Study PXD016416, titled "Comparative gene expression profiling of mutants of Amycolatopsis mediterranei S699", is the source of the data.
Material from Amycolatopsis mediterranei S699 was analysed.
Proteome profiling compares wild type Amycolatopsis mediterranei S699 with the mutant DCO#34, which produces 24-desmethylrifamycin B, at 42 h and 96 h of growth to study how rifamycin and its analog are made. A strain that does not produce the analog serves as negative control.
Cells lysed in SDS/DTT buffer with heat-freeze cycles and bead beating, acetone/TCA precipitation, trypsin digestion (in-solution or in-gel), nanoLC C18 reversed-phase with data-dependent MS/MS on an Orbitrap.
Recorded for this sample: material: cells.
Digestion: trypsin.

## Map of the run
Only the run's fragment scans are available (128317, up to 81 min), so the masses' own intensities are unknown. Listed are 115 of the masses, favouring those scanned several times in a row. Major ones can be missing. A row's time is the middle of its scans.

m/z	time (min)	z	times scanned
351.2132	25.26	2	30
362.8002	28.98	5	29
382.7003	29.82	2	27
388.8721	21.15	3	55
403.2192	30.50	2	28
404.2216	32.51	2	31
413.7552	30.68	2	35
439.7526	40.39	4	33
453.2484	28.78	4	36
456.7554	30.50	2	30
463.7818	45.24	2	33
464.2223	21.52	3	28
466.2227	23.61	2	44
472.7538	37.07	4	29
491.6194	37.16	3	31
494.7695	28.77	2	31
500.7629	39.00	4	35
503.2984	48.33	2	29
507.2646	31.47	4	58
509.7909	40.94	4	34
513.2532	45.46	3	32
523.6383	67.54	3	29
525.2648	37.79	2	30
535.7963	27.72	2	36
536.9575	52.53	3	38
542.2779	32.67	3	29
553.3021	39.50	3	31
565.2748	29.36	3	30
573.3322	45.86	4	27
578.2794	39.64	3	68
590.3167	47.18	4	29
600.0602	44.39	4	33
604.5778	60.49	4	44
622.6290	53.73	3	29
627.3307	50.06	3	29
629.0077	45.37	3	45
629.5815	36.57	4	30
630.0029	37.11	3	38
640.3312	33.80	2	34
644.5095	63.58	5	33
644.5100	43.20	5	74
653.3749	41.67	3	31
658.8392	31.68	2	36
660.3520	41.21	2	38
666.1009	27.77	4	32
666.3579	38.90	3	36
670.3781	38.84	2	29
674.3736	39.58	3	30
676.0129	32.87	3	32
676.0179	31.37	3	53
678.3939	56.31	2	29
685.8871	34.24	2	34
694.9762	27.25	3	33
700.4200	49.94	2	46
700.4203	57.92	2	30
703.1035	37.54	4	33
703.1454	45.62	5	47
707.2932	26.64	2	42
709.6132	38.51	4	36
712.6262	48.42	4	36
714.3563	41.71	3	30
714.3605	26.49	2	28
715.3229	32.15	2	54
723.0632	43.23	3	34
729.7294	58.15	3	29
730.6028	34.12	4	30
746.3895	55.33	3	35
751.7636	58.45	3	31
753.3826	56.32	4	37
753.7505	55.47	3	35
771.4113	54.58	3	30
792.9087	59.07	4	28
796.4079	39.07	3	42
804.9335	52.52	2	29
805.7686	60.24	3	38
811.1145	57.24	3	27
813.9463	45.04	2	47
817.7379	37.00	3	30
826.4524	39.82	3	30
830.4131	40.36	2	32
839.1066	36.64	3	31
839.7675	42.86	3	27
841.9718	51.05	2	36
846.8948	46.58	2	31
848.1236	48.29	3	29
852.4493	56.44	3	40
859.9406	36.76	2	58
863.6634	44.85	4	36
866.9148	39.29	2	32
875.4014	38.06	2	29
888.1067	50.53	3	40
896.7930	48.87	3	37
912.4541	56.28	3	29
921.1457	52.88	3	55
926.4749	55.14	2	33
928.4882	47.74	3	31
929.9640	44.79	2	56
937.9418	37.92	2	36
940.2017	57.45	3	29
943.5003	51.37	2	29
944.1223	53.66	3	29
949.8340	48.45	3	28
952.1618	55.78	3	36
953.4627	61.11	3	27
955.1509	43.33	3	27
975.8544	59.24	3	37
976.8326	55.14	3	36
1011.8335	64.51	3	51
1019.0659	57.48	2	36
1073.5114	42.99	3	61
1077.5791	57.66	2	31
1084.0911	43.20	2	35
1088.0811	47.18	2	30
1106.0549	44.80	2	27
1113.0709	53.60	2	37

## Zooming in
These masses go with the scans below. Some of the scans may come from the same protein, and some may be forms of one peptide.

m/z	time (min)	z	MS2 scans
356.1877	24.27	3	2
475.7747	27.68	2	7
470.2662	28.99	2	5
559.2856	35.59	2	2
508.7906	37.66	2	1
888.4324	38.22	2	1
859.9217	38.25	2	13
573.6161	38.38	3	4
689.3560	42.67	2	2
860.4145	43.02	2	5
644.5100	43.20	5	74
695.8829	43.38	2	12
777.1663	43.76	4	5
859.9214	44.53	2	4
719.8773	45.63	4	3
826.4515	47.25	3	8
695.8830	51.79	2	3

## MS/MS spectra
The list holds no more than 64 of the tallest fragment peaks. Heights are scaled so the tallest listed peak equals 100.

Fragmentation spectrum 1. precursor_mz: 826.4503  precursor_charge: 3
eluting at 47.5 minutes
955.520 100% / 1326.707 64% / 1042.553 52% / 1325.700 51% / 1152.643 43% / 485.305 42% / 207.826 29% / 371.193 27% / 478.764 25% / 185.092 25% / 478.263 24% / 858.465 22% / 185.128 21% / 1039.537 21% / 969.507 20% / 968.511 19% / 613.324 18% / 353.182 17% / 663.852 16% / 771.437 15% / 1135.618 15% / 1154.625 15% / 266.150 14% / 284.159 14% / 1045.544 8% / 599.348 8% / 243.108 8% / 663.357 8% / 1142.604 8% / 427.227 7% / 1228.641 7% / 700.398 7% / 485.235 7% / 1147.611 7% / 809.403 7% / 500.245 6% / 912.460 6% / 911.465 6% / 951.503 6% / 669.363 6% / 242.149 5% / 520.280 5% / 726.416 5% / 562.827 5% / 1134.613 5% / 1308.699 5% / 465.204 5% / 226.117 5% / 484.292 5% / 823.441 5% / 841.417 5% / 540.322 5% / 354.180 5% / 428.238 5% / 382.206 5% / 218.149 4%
Identified fragments:
y2: 218.149
y5: 485.305
y6: 599.348
y7: 700.398
y8: 771.437
y9: 858.465
y10: 955.520
y10²⁺: 478.263
y11: 1042.553
y13: 1228.641
y14: 1325.700
y14²⁺: 663.357
y19²⁺: 969.507
b2: 185.128
b3: 242.149
b5: 427.227
b6: 540.322
b7: 669.363
b9: 911.465
b10: 1039.537
b10²⁺: 520.280
b11: 1152.643
b21²⁺: 1045.544
y14-NH3: 1308.699
b11-H2O: 1134.613
b11-NH3: 1135.618
internal PS: 185.092
internal QN: 243.108
internal PSV-H2O: 266.150
internal PSV: 284.159
internal QLE-H2O: 353.182
internal QLE: 371.193
internal NPGL: 382.206
internal LEQN: 485.235
internal EQNK: 500.245
y10²⁺ isotope: 478.764
y14 isotope: 1326.707
Best hit: AIGGQLEQNKIPSVSPSATNPGLAK (very high)

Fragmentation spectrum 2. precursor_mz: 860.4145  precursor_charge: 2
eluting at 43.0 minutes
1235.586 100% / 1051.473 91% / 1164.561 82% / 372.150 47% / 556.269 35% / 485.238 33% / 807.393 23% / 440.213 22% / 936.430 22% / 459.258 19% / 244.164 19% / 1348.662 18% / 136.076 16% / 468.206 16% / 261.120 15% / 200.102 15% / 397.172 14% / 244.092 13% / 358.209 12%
Identified fragments:
y2: 244.164
y3: 358.209
y4: 459.258
y7: 807.393
y8: 936.430
y9: 1051.473
y10: 1164.561
y11: 1235.586
y12: 1348.662
b3: 244.092
b4: 372.150
b5: 485.238
b6: 556.269
b5-NH3: 468.206
internal AQ: 200.102
Imm-Y: 136.076
Best hit: N[+0.9840]GAQLAIDEYNATNPK (high)

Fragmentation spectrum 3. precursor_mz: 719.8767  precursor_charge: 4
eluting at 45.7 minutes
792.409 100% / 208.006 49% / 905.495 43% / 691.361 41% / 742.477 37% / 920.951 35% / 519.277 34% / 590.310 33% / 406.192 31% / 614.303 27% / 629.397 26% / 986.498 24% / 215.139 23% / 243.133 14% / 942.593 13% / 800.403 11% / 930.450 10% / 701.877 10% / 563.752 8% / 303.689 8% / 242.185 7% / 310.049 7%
Identified fragments:
y4: 406.192
y5: 519.277
y6: 590.310
y7: 691.361
y8: 792.409
y9: 905.495
b2: 243.133
b14²⁺: 800.403
b18²⁺: 986.498
b17-H2O²⁺: 920.951
a2: 215.139
internal LK: 242.185
Best hit: LELKPYDSQGKPDQATSLITTAIGSDK (high)

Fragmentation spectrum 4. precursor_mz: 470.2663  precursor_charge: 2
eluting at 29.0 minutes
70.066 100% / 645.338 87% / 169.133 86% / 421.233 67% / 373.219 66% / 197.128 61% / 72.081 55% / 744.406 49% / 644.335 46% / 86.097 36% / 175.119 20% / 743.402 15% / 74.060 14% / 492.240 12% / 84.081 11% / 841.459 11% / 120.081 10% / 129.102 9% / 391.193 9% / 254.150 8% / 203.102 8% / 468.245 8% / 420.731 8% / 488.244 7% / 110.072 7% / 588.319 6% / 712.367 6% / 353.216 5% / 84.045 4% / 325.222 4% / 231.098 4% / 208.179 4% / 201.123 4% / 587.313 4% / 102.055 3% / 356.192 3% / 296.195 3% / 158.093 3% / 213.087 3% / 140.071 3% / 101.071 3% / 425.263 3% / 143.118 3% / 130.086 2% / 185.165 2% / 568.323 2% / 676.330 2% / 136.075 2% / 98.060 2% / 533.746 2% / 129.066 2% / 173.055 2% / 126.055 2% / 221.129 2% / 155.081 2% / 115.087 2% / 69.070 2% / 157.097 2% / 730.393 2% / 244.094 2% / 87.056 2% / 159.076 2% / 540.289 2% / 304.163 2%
Identified fragments: no ion series assigned
Best hit: unidentified

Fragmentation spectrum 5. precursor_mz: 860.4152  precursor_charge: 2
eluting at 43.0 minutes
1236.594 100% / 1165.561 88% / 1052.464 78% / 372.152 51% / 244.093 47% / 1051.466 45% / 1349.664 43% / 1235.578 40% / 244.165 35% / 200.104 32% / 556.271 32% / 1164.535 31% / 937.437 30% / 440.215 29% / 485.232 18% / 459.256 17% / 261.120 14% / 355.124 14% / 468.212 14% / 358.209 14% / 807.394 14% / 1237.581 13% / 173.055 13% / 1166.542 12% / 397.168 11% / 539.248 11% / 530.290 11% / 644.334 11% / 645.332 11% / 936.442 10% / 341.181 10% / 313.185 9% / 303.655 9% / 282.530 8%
Same precursor as scan 2 and at about the same time. Shared peaks include that scan's y2, y3, y4, y7, y8, y9, y10 and y11.
Identified fragments:
y2: 244.165
y3: 358.209
y4: 459.256
y5: 530.290
y6: 644.334
y7: 807.394
y8: 936.442
y9: 1051.466
y10: 1164.535
y11: 1235.578
b2: 173.055
b3: 244.093
b4: 372.152
b5: 485.232
b6: 556.271
y3-NH3: 341.181
b4-NH3: 355.124
b5-NH3: 468.212
b6-NH3: 539.248
internal AQ: 200.104
internal AQL: 313.185
Best hit: N[+0.9840]GAQLAIDEYNATNPK (high)

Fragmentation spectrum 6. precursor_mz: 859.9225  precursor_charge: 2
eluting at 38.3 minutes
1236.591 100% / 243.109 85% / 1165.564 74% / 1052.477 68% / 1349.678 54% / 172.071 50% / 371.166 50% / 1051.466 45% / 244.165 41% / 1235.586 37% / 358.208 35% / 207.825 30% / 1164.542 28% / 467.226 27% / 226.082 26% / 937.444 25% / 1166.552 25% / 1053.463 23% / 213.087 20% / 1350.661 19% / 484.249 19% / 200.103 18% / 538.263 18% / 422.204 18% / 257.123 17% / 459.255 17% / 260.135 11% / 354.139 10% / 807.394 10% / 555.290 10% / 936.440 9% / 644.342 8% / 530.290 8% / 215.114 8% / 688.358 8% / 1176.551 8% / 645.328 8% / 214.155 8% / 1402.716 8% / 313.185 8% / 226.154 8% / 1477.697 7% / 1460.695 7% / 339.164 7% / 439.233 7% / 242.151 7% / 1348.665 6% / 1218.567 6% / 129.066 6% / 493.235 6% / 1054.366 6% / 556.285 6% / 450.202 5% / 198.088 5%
Compared with scan 2, the neutral mass is about 0.98 Da lighter. Shared peaks include scan 2's y3, y4, y7, y8, y9, y10, y11 and y12. Shifted by that mass: that scan's b3 to 243.109, b4 to 371.166, b5 to 484.249, b6 to 555.290.
Identified fragments:
y2: 244.165
y3: 358.208
y4: 459.255
y5: 530.290
y6: 644.342
y7: 807.394
y8: 936.440
y9: 1051.466
y10: 1164.542
y11: 1235.586
y12: 1348.665
b2: 172.071
b3: 243.109
b4: 371.166
b5: 484.249
b6: 555.290
y2-H2O: 226.154
y11-NH3: 1218.567
b3-NH3: 226.082
b4-NH3: 354.139
b5-NH3: 467.226
b6-NH3: 538.263
a3: 215.114
internal GA: 129.066
internal AQ: 200.103
internal QL-CO: 214.155
internal QL: 242.151
internal GAQ: 257.123
internal AQL: 313.185
Best hit: NGAQLAIDEYNATNPK (very high)

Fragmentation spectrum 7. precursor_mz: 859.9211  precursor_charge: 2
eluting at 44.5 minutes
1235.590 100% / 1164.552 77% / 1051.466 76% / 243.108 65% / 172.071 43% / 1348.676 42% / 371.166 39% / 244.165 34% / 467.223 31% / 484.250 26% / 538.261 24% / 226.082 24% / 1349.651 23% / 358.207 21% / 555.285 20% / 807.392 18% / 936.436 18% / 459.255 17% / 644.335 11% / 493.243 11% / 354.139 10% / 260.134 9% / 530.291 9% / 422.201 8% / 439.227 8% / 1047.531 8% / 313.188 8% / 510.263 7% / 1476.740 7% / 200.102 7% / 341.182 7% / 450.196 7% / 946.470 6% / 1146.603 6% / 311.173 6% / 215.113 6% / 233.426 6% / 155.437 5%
The same precursor as scan 6, but 6 min later. The peaks in common include scan 6's y5, y6, y7, y8, y9, y10, y11 and y12.
Identified fragments:
y2: 244.165
y3: 358.207
y4: 459.255
y5: 530.291
y6: 644.335
y7: 807.392
y8: 936.436
y9: 1051.466
y10: 1164.552
y11: 1235.590
y12: 1348.676
y13: 1476.740
b2: 172.071
b3: 243.108
b4: 371.166
b5: 484.250
b6: 555.285
y3-NH3: 341.182
b3-NH3: 226.082
b4-NH3: 354.139
b5-NH3: 467.223
b6-NH3: 538.261
a3: 215.113
internal AQ: 200.102
internal AQL: 313.188
internal YNAT: 450.196
Best hit: NGAQLAIDEYNATNPK (very high)

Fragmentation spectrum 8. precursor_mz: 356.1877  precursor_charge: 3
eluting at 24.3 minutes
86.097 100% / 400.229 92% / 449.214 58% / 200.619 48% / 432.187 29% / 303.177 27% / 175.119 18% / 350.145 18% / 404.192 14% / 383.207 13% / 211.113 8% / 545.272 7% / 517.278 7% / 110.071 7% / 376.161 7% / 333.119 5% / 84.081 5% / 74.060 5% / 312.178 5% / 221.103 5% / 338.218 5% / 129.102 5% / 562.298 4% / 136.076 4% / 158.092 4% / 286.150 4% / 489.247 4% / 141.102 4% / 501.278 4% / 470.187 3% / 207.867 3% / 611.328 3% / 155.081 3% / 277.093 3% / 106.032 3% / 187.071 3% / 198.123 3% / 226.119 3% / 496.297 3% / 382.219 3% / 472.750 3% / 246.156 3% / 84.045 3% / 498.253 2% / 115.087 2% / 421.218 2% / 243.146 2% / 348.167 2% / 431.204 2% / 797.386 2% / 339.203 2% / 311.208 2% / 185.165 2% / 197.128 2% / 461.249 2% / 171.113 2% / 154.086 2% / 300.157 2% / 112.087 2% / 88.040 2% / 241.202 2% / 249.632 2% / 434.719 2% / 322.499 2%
Identified fragments: no ion series assigned
Best hit: unidentified

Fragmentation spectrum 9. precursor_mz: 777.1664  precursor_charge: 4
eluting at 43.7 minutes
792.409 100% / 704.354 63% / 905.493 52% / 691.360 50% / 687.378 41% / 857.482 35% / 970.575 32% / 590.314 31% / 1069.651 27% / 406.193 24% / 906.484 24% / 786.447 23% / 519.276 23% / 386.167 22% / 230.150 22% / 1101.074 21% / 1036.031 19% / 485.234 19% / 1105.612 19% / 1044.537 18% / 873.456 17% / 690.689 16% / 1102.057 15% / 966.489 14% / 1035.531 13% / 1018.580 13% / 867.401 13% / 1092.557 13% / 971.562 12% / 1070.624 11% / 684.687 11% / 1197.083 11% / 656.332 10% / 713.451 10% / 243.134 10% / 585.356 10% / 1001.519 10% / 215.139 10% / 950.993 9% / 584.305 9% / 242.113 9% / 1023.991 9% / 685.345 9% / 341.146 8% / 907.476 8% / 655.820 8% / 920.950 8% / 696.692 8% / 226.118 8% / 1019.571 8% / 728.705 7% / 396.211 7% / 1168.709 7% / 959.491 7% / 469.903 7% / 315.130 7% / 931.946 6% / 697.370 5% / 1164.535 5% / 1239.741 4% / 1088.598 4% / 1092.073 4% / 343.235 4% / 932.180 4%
Compared with scan 3, this peptide measures about 229.16 Da heavier. Recurring here: that scan's y4, y5, y6, y7, y8 and y9. Moved by the same mass, divided by the ion's charge: scan 3's b18²⁺ to 1101.074 (b20²⁺ here).
Identified fragments:
y4: 406.193
y5: 519.276
y6: 590.314
y7: 691.360
y8: 792.409
y9: 905.493
y10: 1018.580
y11: 1105.612
y23²⁺: 1197.083
y27³⁺: 959.491
b2: 230.150
b3: 343.235
b5: 585.356
b6: 713.451
b9: 1088.598
b19²⁺: 1044.537
b19³⁺: 696.692
b20²⁺: 1101.074
b19-H2O²⁺: 1035.531
b20-H2O²⁺: 1092.073
b20-NH3²⁺: 1092.557
internal IT: 215.139
internal LE: 243.134
internal DQA: 315.130
internal PDQ: 341.146
b19-H2O²⁺ isotope: 1036.031
Best hit: TKLELKPYDSQGKPDQATSLITTAIGSDK (very high)

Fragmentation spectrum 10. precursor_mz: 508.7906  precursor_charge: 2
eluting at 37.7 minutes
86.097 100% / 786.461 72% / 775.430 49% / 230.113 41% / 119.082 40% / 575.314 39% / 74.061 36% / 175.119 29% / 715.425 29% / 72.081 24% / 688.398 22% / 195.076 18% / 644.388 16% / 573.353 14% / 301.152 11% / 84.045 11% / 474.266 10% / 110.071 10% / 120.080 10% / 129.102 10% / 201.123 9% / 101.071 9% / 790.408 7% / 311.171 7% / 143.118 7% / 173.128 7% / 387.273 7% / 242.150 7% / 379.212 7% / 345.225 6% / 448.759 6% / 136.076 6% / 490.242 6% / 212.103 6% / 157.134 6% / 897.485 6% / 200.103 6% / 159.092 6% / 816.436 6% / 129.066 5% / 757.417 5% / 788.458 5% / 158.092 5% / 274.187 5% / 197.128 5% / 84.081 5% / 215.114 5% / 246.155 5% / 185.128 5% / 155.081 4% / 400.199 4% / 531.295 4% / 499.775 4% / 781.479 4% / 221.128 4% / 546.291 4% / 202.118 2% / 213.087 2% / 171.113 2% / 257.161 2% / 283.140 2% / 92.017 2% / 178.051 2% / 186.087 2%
Identified fragments:
y1: 175.119
y2: 246.155
y3: 345.225
y4: 474.266
y5: 575.314
y6: 688.398
y7: 775.430
b2: 129.066
b3: 242.150
y1-NH3: 158.092
y7-H2O: 757.417
y7-H2O²⁺: 379.212
b4-H2O: 311.171
a2: 101.071
internal GL-CO: 143.118
internal GL: 171.113
internal LS-CO: 173.128
internal LS: 201.123
Imm-V: 72.081
Imm-T: 74.061
Imm-E-H2O: 84.045
Imm-L/I: 86.097
Best hit: AGLSLTEVAR (very high)
Another precursor seems to contribute: TQAAAWIVR, 2+, precursor 508.29. Ions: b2 230.113, y2 274.187, b3 301.152, y3 387.273, y4 573.353, y5 644.388, y6 715.425, y7 786.461

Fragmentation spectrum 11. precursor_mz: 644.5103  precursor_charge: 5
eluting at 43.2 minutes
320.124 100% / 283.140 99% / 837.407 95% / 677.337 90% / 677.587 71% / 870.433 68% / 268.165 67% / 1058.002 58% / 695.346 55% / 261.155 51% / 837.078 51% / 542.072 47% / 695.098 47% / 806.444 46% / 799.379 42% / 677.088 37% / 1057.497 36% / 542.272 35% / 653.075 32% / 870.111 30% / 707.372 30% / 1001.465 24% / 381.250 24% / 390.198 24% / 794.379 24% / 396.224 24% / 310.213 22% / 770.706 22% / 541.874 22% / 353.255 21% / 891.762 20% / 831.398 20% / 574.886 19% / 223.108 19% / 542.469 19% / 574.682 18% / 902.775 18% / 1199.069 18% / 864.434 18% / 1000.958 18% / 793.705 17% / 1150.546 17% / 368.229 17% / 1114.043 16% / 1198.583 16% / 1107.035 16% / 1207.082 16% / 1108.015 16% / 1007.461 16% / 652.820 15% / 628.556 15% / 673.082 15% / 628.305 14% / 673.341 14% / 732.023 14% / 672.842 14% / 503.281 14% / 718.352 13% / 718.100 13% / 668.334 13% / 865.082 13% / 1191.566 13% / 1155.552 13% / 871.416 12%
Identified fragments: no ion series assigned
Best hit: unassigned

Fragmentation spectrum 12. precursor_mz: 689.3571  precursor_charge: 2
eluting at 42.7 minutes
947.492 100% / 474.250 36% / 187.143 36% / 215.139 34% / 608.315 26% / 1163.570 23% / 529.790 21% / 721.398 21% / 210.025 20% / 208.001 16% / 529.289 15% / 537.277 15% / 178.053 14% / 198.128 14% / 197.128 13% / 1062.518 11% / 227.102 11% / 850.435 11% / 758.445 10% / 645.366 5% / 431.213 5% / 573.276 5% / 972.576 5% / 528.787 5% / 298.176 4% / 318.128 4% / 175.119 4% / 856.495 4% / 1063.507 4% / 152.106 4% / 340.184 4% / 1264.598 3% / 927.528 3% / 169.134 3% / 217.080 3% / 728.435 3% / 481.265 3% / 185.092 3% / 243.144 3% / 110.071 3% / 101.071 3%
Identified fragments:
y1: 175.119
y4: 537.277
y5: 608.315
y6: 721.398
y7: 850.435
y8: 947.492
y8²⁺: 474.250
y9: 1062.518
y10: 1163.570
b2: 215.139
b4: 431.213
y10-H2O²⁺: 573.276
b2-H2O: 197.128
b3-H2O: 298.176
a2: 187.143
internal TD: 217.080
internal PE: 227.102
internal TTD: 318.128
internal PEL: 340.184
Imm-Q: 101.071
Best hit: LTTDPELAAQYR (very high)

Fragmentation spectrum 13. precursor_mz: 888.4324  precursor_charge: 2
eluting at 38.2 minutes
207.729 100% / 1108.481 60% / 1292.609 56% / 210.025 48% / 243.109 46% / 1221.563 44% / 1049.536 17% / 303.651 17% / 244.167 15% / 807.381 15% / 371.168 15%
Identified fragments:
y2: 244.167
y9: 1108.481
y10: 1221.563
y11: 1292.609
b3: 243.109
b4: 371.168
Best hit: NGAQLAID[+57.0215]EYNATNPK (very low); else NGAQLAIDE[+57.0215]YNATNPK (very low)

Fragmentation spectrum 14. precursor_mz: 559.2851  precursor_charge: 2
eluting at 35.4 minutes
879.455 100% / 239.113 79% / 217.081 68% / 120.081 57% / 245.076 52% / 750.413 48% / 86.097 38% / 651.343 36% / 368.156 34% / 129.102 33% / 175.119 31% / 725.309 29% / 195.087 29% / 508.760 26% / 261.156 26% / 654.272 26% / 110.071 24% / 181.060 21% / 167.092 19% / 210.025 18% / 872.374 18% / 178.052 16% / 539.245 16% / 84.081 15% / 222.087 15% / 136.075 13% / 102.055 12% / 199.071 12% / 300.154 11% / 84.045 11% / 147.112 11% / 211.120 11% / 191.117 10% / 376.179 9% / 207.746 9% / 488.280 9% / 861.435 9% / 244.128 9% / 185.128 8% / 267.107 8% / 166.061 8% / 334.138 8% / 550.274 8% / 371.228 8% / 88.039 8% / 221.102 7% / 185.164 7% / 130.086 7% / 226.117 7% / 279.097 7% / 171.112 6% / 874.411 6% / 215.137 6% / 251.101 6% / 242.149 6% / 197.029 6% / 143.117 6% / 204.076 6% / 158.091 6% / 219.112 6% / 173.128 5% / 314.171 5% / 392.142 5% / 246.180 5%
Identified fragments:
y1: 175.119
y4: 488.280
y5: 651.343
y6: 750.413
y7: 879.455
y8²⁺: 508.760
b2: 239.113
b3: 368.156
y1-NH3: 158.091
b2-H2O: 221.102
a2: 211.120
parent-H2O²⁺: 550.274
internal LA: 185.128
internal HE: 267.107
internal LAE: 314.171
Imm-E-H2O: 84.045
Imm-L/I: 86.097
Imm-E: 102.055
Imm-H: 110.071
Imm-Y: 136.075
Best hit: THEVYLAER (very high)
Another precursor seems to contribute: DEFADYDNK, 2+, precursor 558.73. Ions: y1 147.112, b2 245.076, y2 261.156, y3 376.179, b3 392.142, y4 539.245, y5 654.272, y6 725.309, y7 872.374

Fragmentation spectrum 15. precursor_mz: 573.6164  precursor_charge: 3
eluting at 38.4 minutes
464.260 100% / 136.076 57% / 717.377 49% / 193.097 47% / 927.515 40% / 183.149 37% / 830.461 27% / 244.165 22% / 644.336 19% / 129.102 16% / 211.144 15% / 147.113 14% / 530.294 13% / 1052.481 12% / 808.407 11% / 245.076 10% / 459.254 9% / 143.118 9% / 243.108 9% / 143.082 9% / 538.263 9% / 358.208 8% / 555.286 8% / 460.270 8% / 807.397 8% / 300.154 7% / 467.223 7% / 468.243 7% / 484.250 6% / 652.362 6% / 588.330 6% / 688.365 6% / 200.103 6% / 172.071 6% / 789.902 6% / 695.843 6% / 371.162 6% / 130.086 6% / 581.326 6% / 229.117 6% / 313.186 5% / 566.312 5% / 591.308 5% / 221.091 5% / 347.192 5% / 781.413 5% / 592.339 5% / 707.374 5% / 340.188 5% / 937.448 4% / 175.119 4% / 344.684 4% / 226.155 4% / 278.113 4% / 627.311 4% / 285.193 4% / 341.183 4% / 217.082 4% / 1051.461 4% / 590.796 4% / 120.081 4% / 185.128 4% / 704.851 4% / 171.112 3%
Same neutral mass as scan 7, in a different charge state, but 6 min earlier. The peaks in common include that scan's b6, y2, y3, y4, y5, y6, y7 and y9.
Identified fragments:
y1: 147.113
y2: 244.165
y3: 358.208
y4: 459.254
y5: 530.294
y6: 644.336
y7: 807.397
y9: 1051.461
b2: 172.071
b3: 243.108
b4: 371.162
b5: 484.250
b6: 555.286
y1-H2O: 129.102
y1-NH3: 130.086
y2-H2O: 226.155
y3-NH3: 341.183
y6-NH3: 627.311
b5-NH3: 467.223
b6-NH3: 538.263
internal AID: 300.154
internal AQL: 313.186
Imm-Y: 136.076
Best hit: NGAQLAIDEYNATNPK (very high)
Another precursor seems to contribute: GYPIEQLAEK, 2+, precursor 574.30. Ions: b2 221.091, y3 347.192, y5 588.330, y6 717.377, y7 830.461, y8 927.515

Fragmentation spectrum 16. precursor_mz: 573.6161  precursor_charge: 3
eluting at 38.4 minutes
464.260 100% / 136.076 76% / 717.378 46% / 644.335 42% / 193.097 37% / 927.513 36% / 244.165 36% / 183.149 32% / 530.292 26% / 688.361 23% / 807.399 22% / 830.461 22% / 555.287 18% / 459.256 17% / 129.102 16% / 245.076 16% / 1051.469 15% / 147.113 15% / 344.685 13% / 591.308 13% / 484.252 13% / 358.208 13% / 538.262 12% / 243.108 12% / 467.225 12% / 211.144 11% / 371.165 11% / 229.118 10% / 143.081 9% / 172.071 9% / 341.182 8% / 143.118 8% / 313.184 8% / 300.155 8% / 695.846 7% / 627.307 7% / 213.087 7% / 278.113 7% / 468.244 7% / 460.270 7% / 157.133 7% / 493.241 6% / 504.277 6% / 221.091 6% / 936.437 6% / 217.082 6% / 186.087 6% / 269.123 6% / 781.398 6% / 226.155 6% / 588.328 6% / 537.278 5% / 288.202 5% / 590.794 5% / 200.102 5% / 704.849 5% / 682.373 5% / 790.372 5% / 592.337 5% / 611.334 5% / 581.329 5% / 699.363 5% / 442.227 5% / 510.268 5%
Same precursor as scan 15 and at about the same time. The peaks in common include scan 15's y1, y2, y3, y4, y5, y6, y7 and y9.
Identified fragments:
y1: 147.113
y2: 244.165
y3: 358.208
y4: 459.256
y5: 530.292
y6: 644.335
y7: 807.399
y8: 936.437
y9: 1051.469
b2: 172.071
b3: 243.108
b4: 371.165
b5: 484.252
b6: 555.287
y1-H2O: 129.102
y2-H2O: 226.155
y3-NH3: 341.182
y4-NH3: 442.227
y6-NH3: 627.307
y7-NH3: 790.372
b5-NH3: 467.225
b6-H2O: 537.278
b6-NH3: 538.262
internal NA: 186.087
internal AQ: 200.102
internal DE-CO: 217.082
internal ID: 229.118
internal DE: 245.076
internal YN: 278.113
internal AID: 300.155
internal AQL: 313.184
Imm-Y: 136.076
Best hit: NGAQLAIDEYNATNPK (very high)

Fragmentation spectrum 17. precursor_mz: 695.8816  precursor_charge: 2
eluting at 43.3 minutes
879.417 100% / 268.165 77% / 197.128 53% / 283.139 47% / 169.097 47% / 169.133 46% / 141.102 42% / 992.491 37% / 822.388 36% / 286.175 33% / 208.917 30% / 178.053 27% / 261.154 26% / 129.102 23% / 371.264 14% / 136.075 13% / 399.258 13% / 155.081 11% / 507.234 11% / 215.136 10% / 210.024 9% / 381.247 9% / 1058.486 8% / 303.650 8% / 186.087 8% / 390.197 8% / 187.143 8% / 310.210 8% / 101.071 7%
Identified fragments:
y5: 507.234
y8: 822.388
y9: 879.417
y10: 992.491
b2: 215.136
b3: 286.175
b4: 399.258
y1-H2O: 129.102
b2-H2O: 197.128
b3-H2O: 268.165
b4-H2O: 381.247
a2: 187.143
internal PA-CO: 141.102
internal GP: 155.081
internal PA: 169.097
Best hit: ITALIGPAFSGESK (high)

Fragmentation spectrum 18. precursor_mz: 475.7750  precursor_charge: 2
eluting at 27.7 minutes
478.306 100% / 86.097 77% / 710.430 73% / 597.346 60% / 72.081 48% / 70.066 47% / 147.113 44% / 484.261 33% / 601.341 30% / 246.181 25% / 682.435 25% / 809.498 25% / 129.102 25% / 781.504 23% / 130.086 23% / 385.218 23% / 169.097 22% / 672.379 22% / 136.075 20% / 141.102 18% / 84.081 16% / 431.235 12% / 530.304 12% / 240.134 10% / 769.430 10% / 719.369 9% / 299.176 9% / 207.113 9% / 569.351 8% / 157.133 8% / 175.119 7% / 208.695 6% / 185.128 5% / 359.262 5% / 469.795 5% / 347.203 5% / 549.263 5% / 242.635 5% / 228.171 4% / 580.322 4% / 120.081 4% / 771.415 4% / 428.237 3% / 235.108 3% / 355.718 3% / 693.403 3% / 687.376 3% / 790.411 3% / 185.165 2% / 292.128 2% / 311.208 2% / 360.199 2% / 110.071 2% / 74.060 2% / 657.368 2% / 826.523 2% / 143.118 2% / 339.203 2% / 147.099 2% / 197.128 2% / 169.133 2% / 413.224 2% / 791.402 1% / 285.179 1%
Identified fragments: no ion series assigned
Best hit: no peptide assigned

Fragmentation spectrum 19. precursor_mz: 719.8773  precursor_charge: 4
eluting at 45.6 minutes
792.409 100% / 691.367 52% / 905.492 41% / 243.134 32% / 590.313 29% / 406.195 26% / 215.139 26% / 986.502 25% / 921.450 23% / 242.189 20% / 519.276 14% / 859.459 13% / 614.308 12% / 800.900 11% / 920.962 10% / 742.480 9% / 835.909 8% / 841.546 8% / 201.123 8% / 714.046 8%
The same precursor as scan 3 and at about the same time. The peaks in common include scan 3's b2, b18²⁺, y4, y5, y6, y7, y8 and y9.
Identified fragments:
y4: 406.195
y5: 519.276
y6: 590.313
y7: 691.367
y8: 792.409
y9: 905.492
b2: 243.134
b7: 859.459
b18²⁺: 986.502
y16-NH3²⁺: 800.900
b17-H2O²⁺: 920.962
b17-NH3²⁺: 921.450
a2: 215.139
internal SL: 201.123
Best hit: LELKPYDSQGKPDQATSLITTAIGSDK (high)

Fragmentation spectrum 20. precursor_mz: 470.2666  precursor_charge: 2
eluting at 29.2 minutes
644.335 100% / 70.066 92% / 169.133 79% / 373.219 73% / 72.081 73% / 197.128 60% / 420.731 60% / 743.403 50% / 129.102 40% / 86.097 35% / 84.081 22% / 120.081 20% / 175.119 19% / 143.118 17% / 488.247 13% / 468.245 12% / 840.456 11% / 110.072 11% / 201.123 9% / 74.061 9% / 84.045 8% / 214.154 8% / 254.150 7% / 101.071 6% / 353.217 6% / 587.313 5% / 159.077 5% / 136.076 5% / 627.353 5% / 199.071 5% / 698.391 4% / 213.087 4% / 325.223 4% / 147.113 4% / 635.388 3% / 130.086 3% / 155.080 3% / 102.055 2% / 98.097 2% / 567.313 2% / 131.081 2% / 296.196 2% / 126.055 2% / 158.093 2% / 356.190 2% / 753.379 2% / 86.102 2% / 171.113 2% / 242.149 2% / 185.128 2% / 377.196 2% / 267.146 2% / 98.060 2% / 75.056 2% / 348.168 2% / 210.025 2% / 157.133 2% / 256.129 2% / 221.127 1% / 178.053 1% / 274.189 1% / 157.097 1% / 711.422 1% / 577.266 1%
Identified fragments: no ion series assigned
Best hit: no confident match

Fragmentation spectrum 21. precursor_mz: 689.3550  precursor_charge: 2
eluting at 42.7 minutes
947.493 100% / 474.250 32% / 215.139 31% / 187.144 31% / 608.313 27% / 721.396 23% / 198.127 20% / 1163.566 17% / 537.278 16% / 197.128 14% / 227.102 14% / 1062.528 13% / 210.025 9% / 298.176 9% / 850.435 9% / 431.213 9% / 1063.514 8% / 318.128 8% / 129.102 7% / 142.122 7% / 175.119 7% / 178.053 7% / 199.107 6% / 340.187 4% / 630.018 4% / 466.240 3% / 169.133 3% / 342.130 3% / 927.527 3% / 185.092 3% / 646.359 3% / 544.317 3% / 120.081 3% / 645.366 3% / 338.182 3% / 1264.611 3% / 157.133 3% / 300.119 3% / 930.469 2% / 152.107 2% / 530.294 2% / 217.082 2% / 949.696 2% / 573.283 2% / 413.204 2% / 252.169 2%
Same precursor as scan 12 and at about the same time. Recurring here: scan 12's y4, y5, y6, y7, y8, y8²⁺, y9 and y10.
Identified fragments:
y1: 175.119
y2: 338.182
y3: 466.240
y4: 537.278
y5: 608.313
y6: 721.396
y7: 850.435
y8: 947.493
y8²⁺: 474.250
y9: 1062.528
y10: 1163.566
y11: 1264.611
b2: 215.139
b4: 431.213
y8-NH3: 930.469
y10-H2O²⁺: 573.283
b2-H2O: 197.128
b3-H2O: 298.176
b4-H2O: 413.204
a2: 187.144
internal PE-CO: 199.107
internal TD: 217.082
internal PE: 227.102
internal TTD-H2O: 300.119
internal TTD: 318.128
internal PEL: 340.187
internal DPE: 342.130
Best hit: LTTDPELAAQYR (very high)

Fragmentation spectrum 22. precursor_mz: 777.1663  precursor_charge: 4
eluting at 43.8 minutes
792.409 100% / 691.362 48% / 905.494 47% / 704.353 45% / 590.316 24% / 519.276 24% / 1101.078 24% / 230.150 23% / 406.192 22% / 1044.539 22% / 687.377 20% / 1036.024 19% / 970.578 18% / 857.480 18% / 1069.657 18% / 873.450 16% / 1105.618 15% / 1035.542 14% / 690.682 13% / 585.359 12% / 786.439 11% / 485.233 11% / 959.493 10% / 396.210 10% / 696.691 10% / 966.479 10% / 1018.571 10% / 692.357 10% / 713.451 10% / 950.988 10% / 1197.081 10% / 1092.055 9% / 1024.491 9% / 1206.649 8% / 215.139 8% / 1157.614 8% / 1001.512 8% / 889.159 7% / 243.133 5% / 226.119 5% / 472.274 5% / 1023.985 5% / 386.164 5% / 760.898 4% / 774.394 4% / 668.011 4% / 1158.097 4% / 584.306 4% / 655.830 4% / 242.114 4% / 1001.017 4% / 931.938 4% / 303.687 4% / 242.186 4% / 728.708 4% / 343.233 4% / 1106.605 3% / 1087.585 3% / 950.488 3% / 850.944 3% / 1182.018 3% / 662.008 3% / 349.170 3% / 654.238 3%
Same precursor as scan 9 and at about the same time. The peaks in common include scan 9's y6, y7, y8, y9, y10, y11, y23²⁺ and y27³⁺.
Identified fragments:
y3: 349.170
y4: 406.192
y5: 519.276
y6: 590.316
y7: 691.362
y8: 792.409
y9: 905.494
y10: 1018.571
y11: 1105.618
y12: 1206.649
y15²⁺: 760.898
y17²⁺: 873.450
y23²⁺: 1197.081
y27³⁺: 959.493
b2: 230.150
b3: 343.233
b4: 472.274
b5: 585.359
b6: 713.451
b15²⁺: 850.944
b17²⁺: 950.488
b18²⁺: 1001.017
b19²⁺: 1044.539
b19³⁺: 696.691
b20²⁺: 1101.078
b21²⁺: 1157.614
y8-H2O: 774.394
y11-H2O: 1087.585
b19-H2O²⁺: 1035.542
b19-NH3²⁺: 1036.024
b20-H2O²⁺: 1092.055
internal IT: 215.139
internal KL: 242.186
internal LE: 243.133
b18²⁺ isotope: 1001.512
Best hit: TKLELKPYDSQGKPDQATSLITTAIGSDK (very high)

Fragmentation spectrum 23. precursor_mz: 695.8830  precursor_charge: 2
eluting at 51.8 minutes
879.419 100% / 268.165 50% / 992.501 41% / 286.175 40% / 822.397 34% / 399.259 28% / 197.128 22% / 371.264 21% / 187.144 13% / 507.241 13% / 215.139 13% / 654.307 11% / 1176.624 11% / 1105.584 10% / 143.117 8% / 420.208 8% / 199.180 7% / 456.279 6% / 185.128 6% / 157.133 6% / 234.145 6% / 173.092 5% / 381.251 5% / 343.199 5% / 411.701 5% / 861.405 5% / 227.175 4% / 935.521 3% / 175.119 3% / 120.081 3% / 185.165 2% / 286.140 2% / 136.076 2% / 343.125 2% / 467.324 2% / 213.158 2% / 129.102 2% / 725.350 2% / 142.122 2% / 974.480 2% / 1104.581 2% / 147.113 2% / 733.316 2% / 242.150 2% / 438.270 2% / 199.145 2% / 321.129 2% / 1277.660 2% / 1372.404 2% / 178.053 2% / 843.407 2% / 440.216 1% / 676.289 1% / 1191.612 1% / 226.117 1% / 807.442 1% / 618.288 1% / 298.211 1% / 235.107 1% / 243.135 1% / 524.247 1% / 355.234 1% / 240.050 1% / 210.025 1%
The same precursor as scan 17, but 8 min later. The peaks in common include that scan's b2, b3, b4, y5, y8, y9 and y10.
Identified fragments:
y1: 147.113
y2: 234.145
y4: 420.208
y5: 507.241
y6: 654.307
y7: 725.350
y8: 822.397
y8²⁺: 411.701
y9: 879.419
y9²⁺: 440.216
y10: 992.501
y11: 1105.584
y12: 1176.624
y13: 1277.660
b2: 215.139
b3: 286.175
b4: 399.259
y1-H2O: 129.102
y9-H2O: 861.405
b2-H2O: 197.128
b3-H2O: 268.165
b4-H2O: 381.251
a2: 187.144
a4: 371.264
internal AL-CO: 157.133
internal TA: 173.092
internal AL: 185.128
internal LI-CO: 199.180
internal GPA: 226.117
internal LI: 227.175
internal FS: 235.107
internal ALI: 298.211
internal ALIG: 355.234
Imm-F: 120.081
Best hit: ITALIGPAFSGESK (very high)

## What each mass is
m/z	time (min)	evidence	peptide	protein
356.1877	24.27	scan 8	no label	-
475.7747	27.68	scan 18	no label	-
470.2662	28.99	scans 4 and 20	no label	-
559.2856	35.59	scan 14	THEVYLAER	Septum formation initiator family protein (A0A9R0P5T8)
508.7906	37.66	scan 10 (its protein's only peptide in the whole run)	AGLSLTEVAR	XRE family transcriptional regulator (A0A9R0P0A8) (rests on one peptide)
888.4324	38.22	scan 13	NGAQLAID[+57.0215]EYNATNPK (only a guess)	Branched-chain amino acid ABC transporter periplasmic protein (A0A9R0UBG1), if the peptide is right
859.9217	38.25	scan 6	NGAQLAIDEYNATNPK	Branched-chain amino acid ABC transporter periplasmic protein (A0A9R0UBG1)
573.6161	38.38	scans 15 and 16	NGAQLAIDEYNATNPK	Branched-chain amino acid ABC transporter periplasmic protein (A0A9R0UBG1)
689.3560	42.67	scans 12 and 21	LTTDPELAAQYR	Septum formation initiator family protein (A0A9R0P5T8)
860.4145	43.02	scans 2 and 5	N[+0.9840]GAQLAIDEYNATNPK	Branched-chain amino acid ABC transporter periplasmic protein (A0A9R0UBG1)
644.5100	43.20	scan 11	no label	-
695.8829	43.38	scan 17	ITALIGPAFSGESK	Branched-chain amino acid ABC transporter periplasmic protein (A0A9R0UBG1)
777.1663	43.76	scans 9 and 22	TKLELKPYDSQGKPDQATSLITTAIGSDK	Branched-chain amino acid ABC transporter periplasmic protein (A0A9R0UBG1)
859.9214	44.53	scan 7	NGAQLAIDEYNATNPK	Branched-chain amino acid ABC transporter periplasmic protein (A0A9R0UBG1)
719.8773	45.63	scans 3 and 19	LELKPYDSQGKPDQATSLITTAIGSDK	Branched-chain amino acid ABC transporter periplasmic protein (A0A9R0UBG1)
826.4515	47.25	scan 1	AIGGQLEQNKIPSVSPSATNPGLAK	Branched-chain amino acid ABC transporter periplasmic protein (A0A9R0UBG1)
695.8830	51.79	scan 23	ITALIGPAFSGESK	Branched-chain amino acid ABC transporter periplasmic protein (A0A9R0UBG1)

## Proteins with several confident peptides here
- Scans 1, 2, 3, 5, 6, 7, 9, 15, 16, 17, 19, 22 and 23: 5 peptides of Branched-chain amino acid ABC transporter periplasmic protein (RAM_31480, A0A9R0UBG1). These scans cover residues 55-138 of its 383 residues. Scan 13 may belong here too.
- Scans 12, 14 and 21: 2 peptides of Septum formation initiator family protein (RAM_42100, A0A9R0P5T8). These scans cover residues 89-100 and 102-110 of its 169 residues.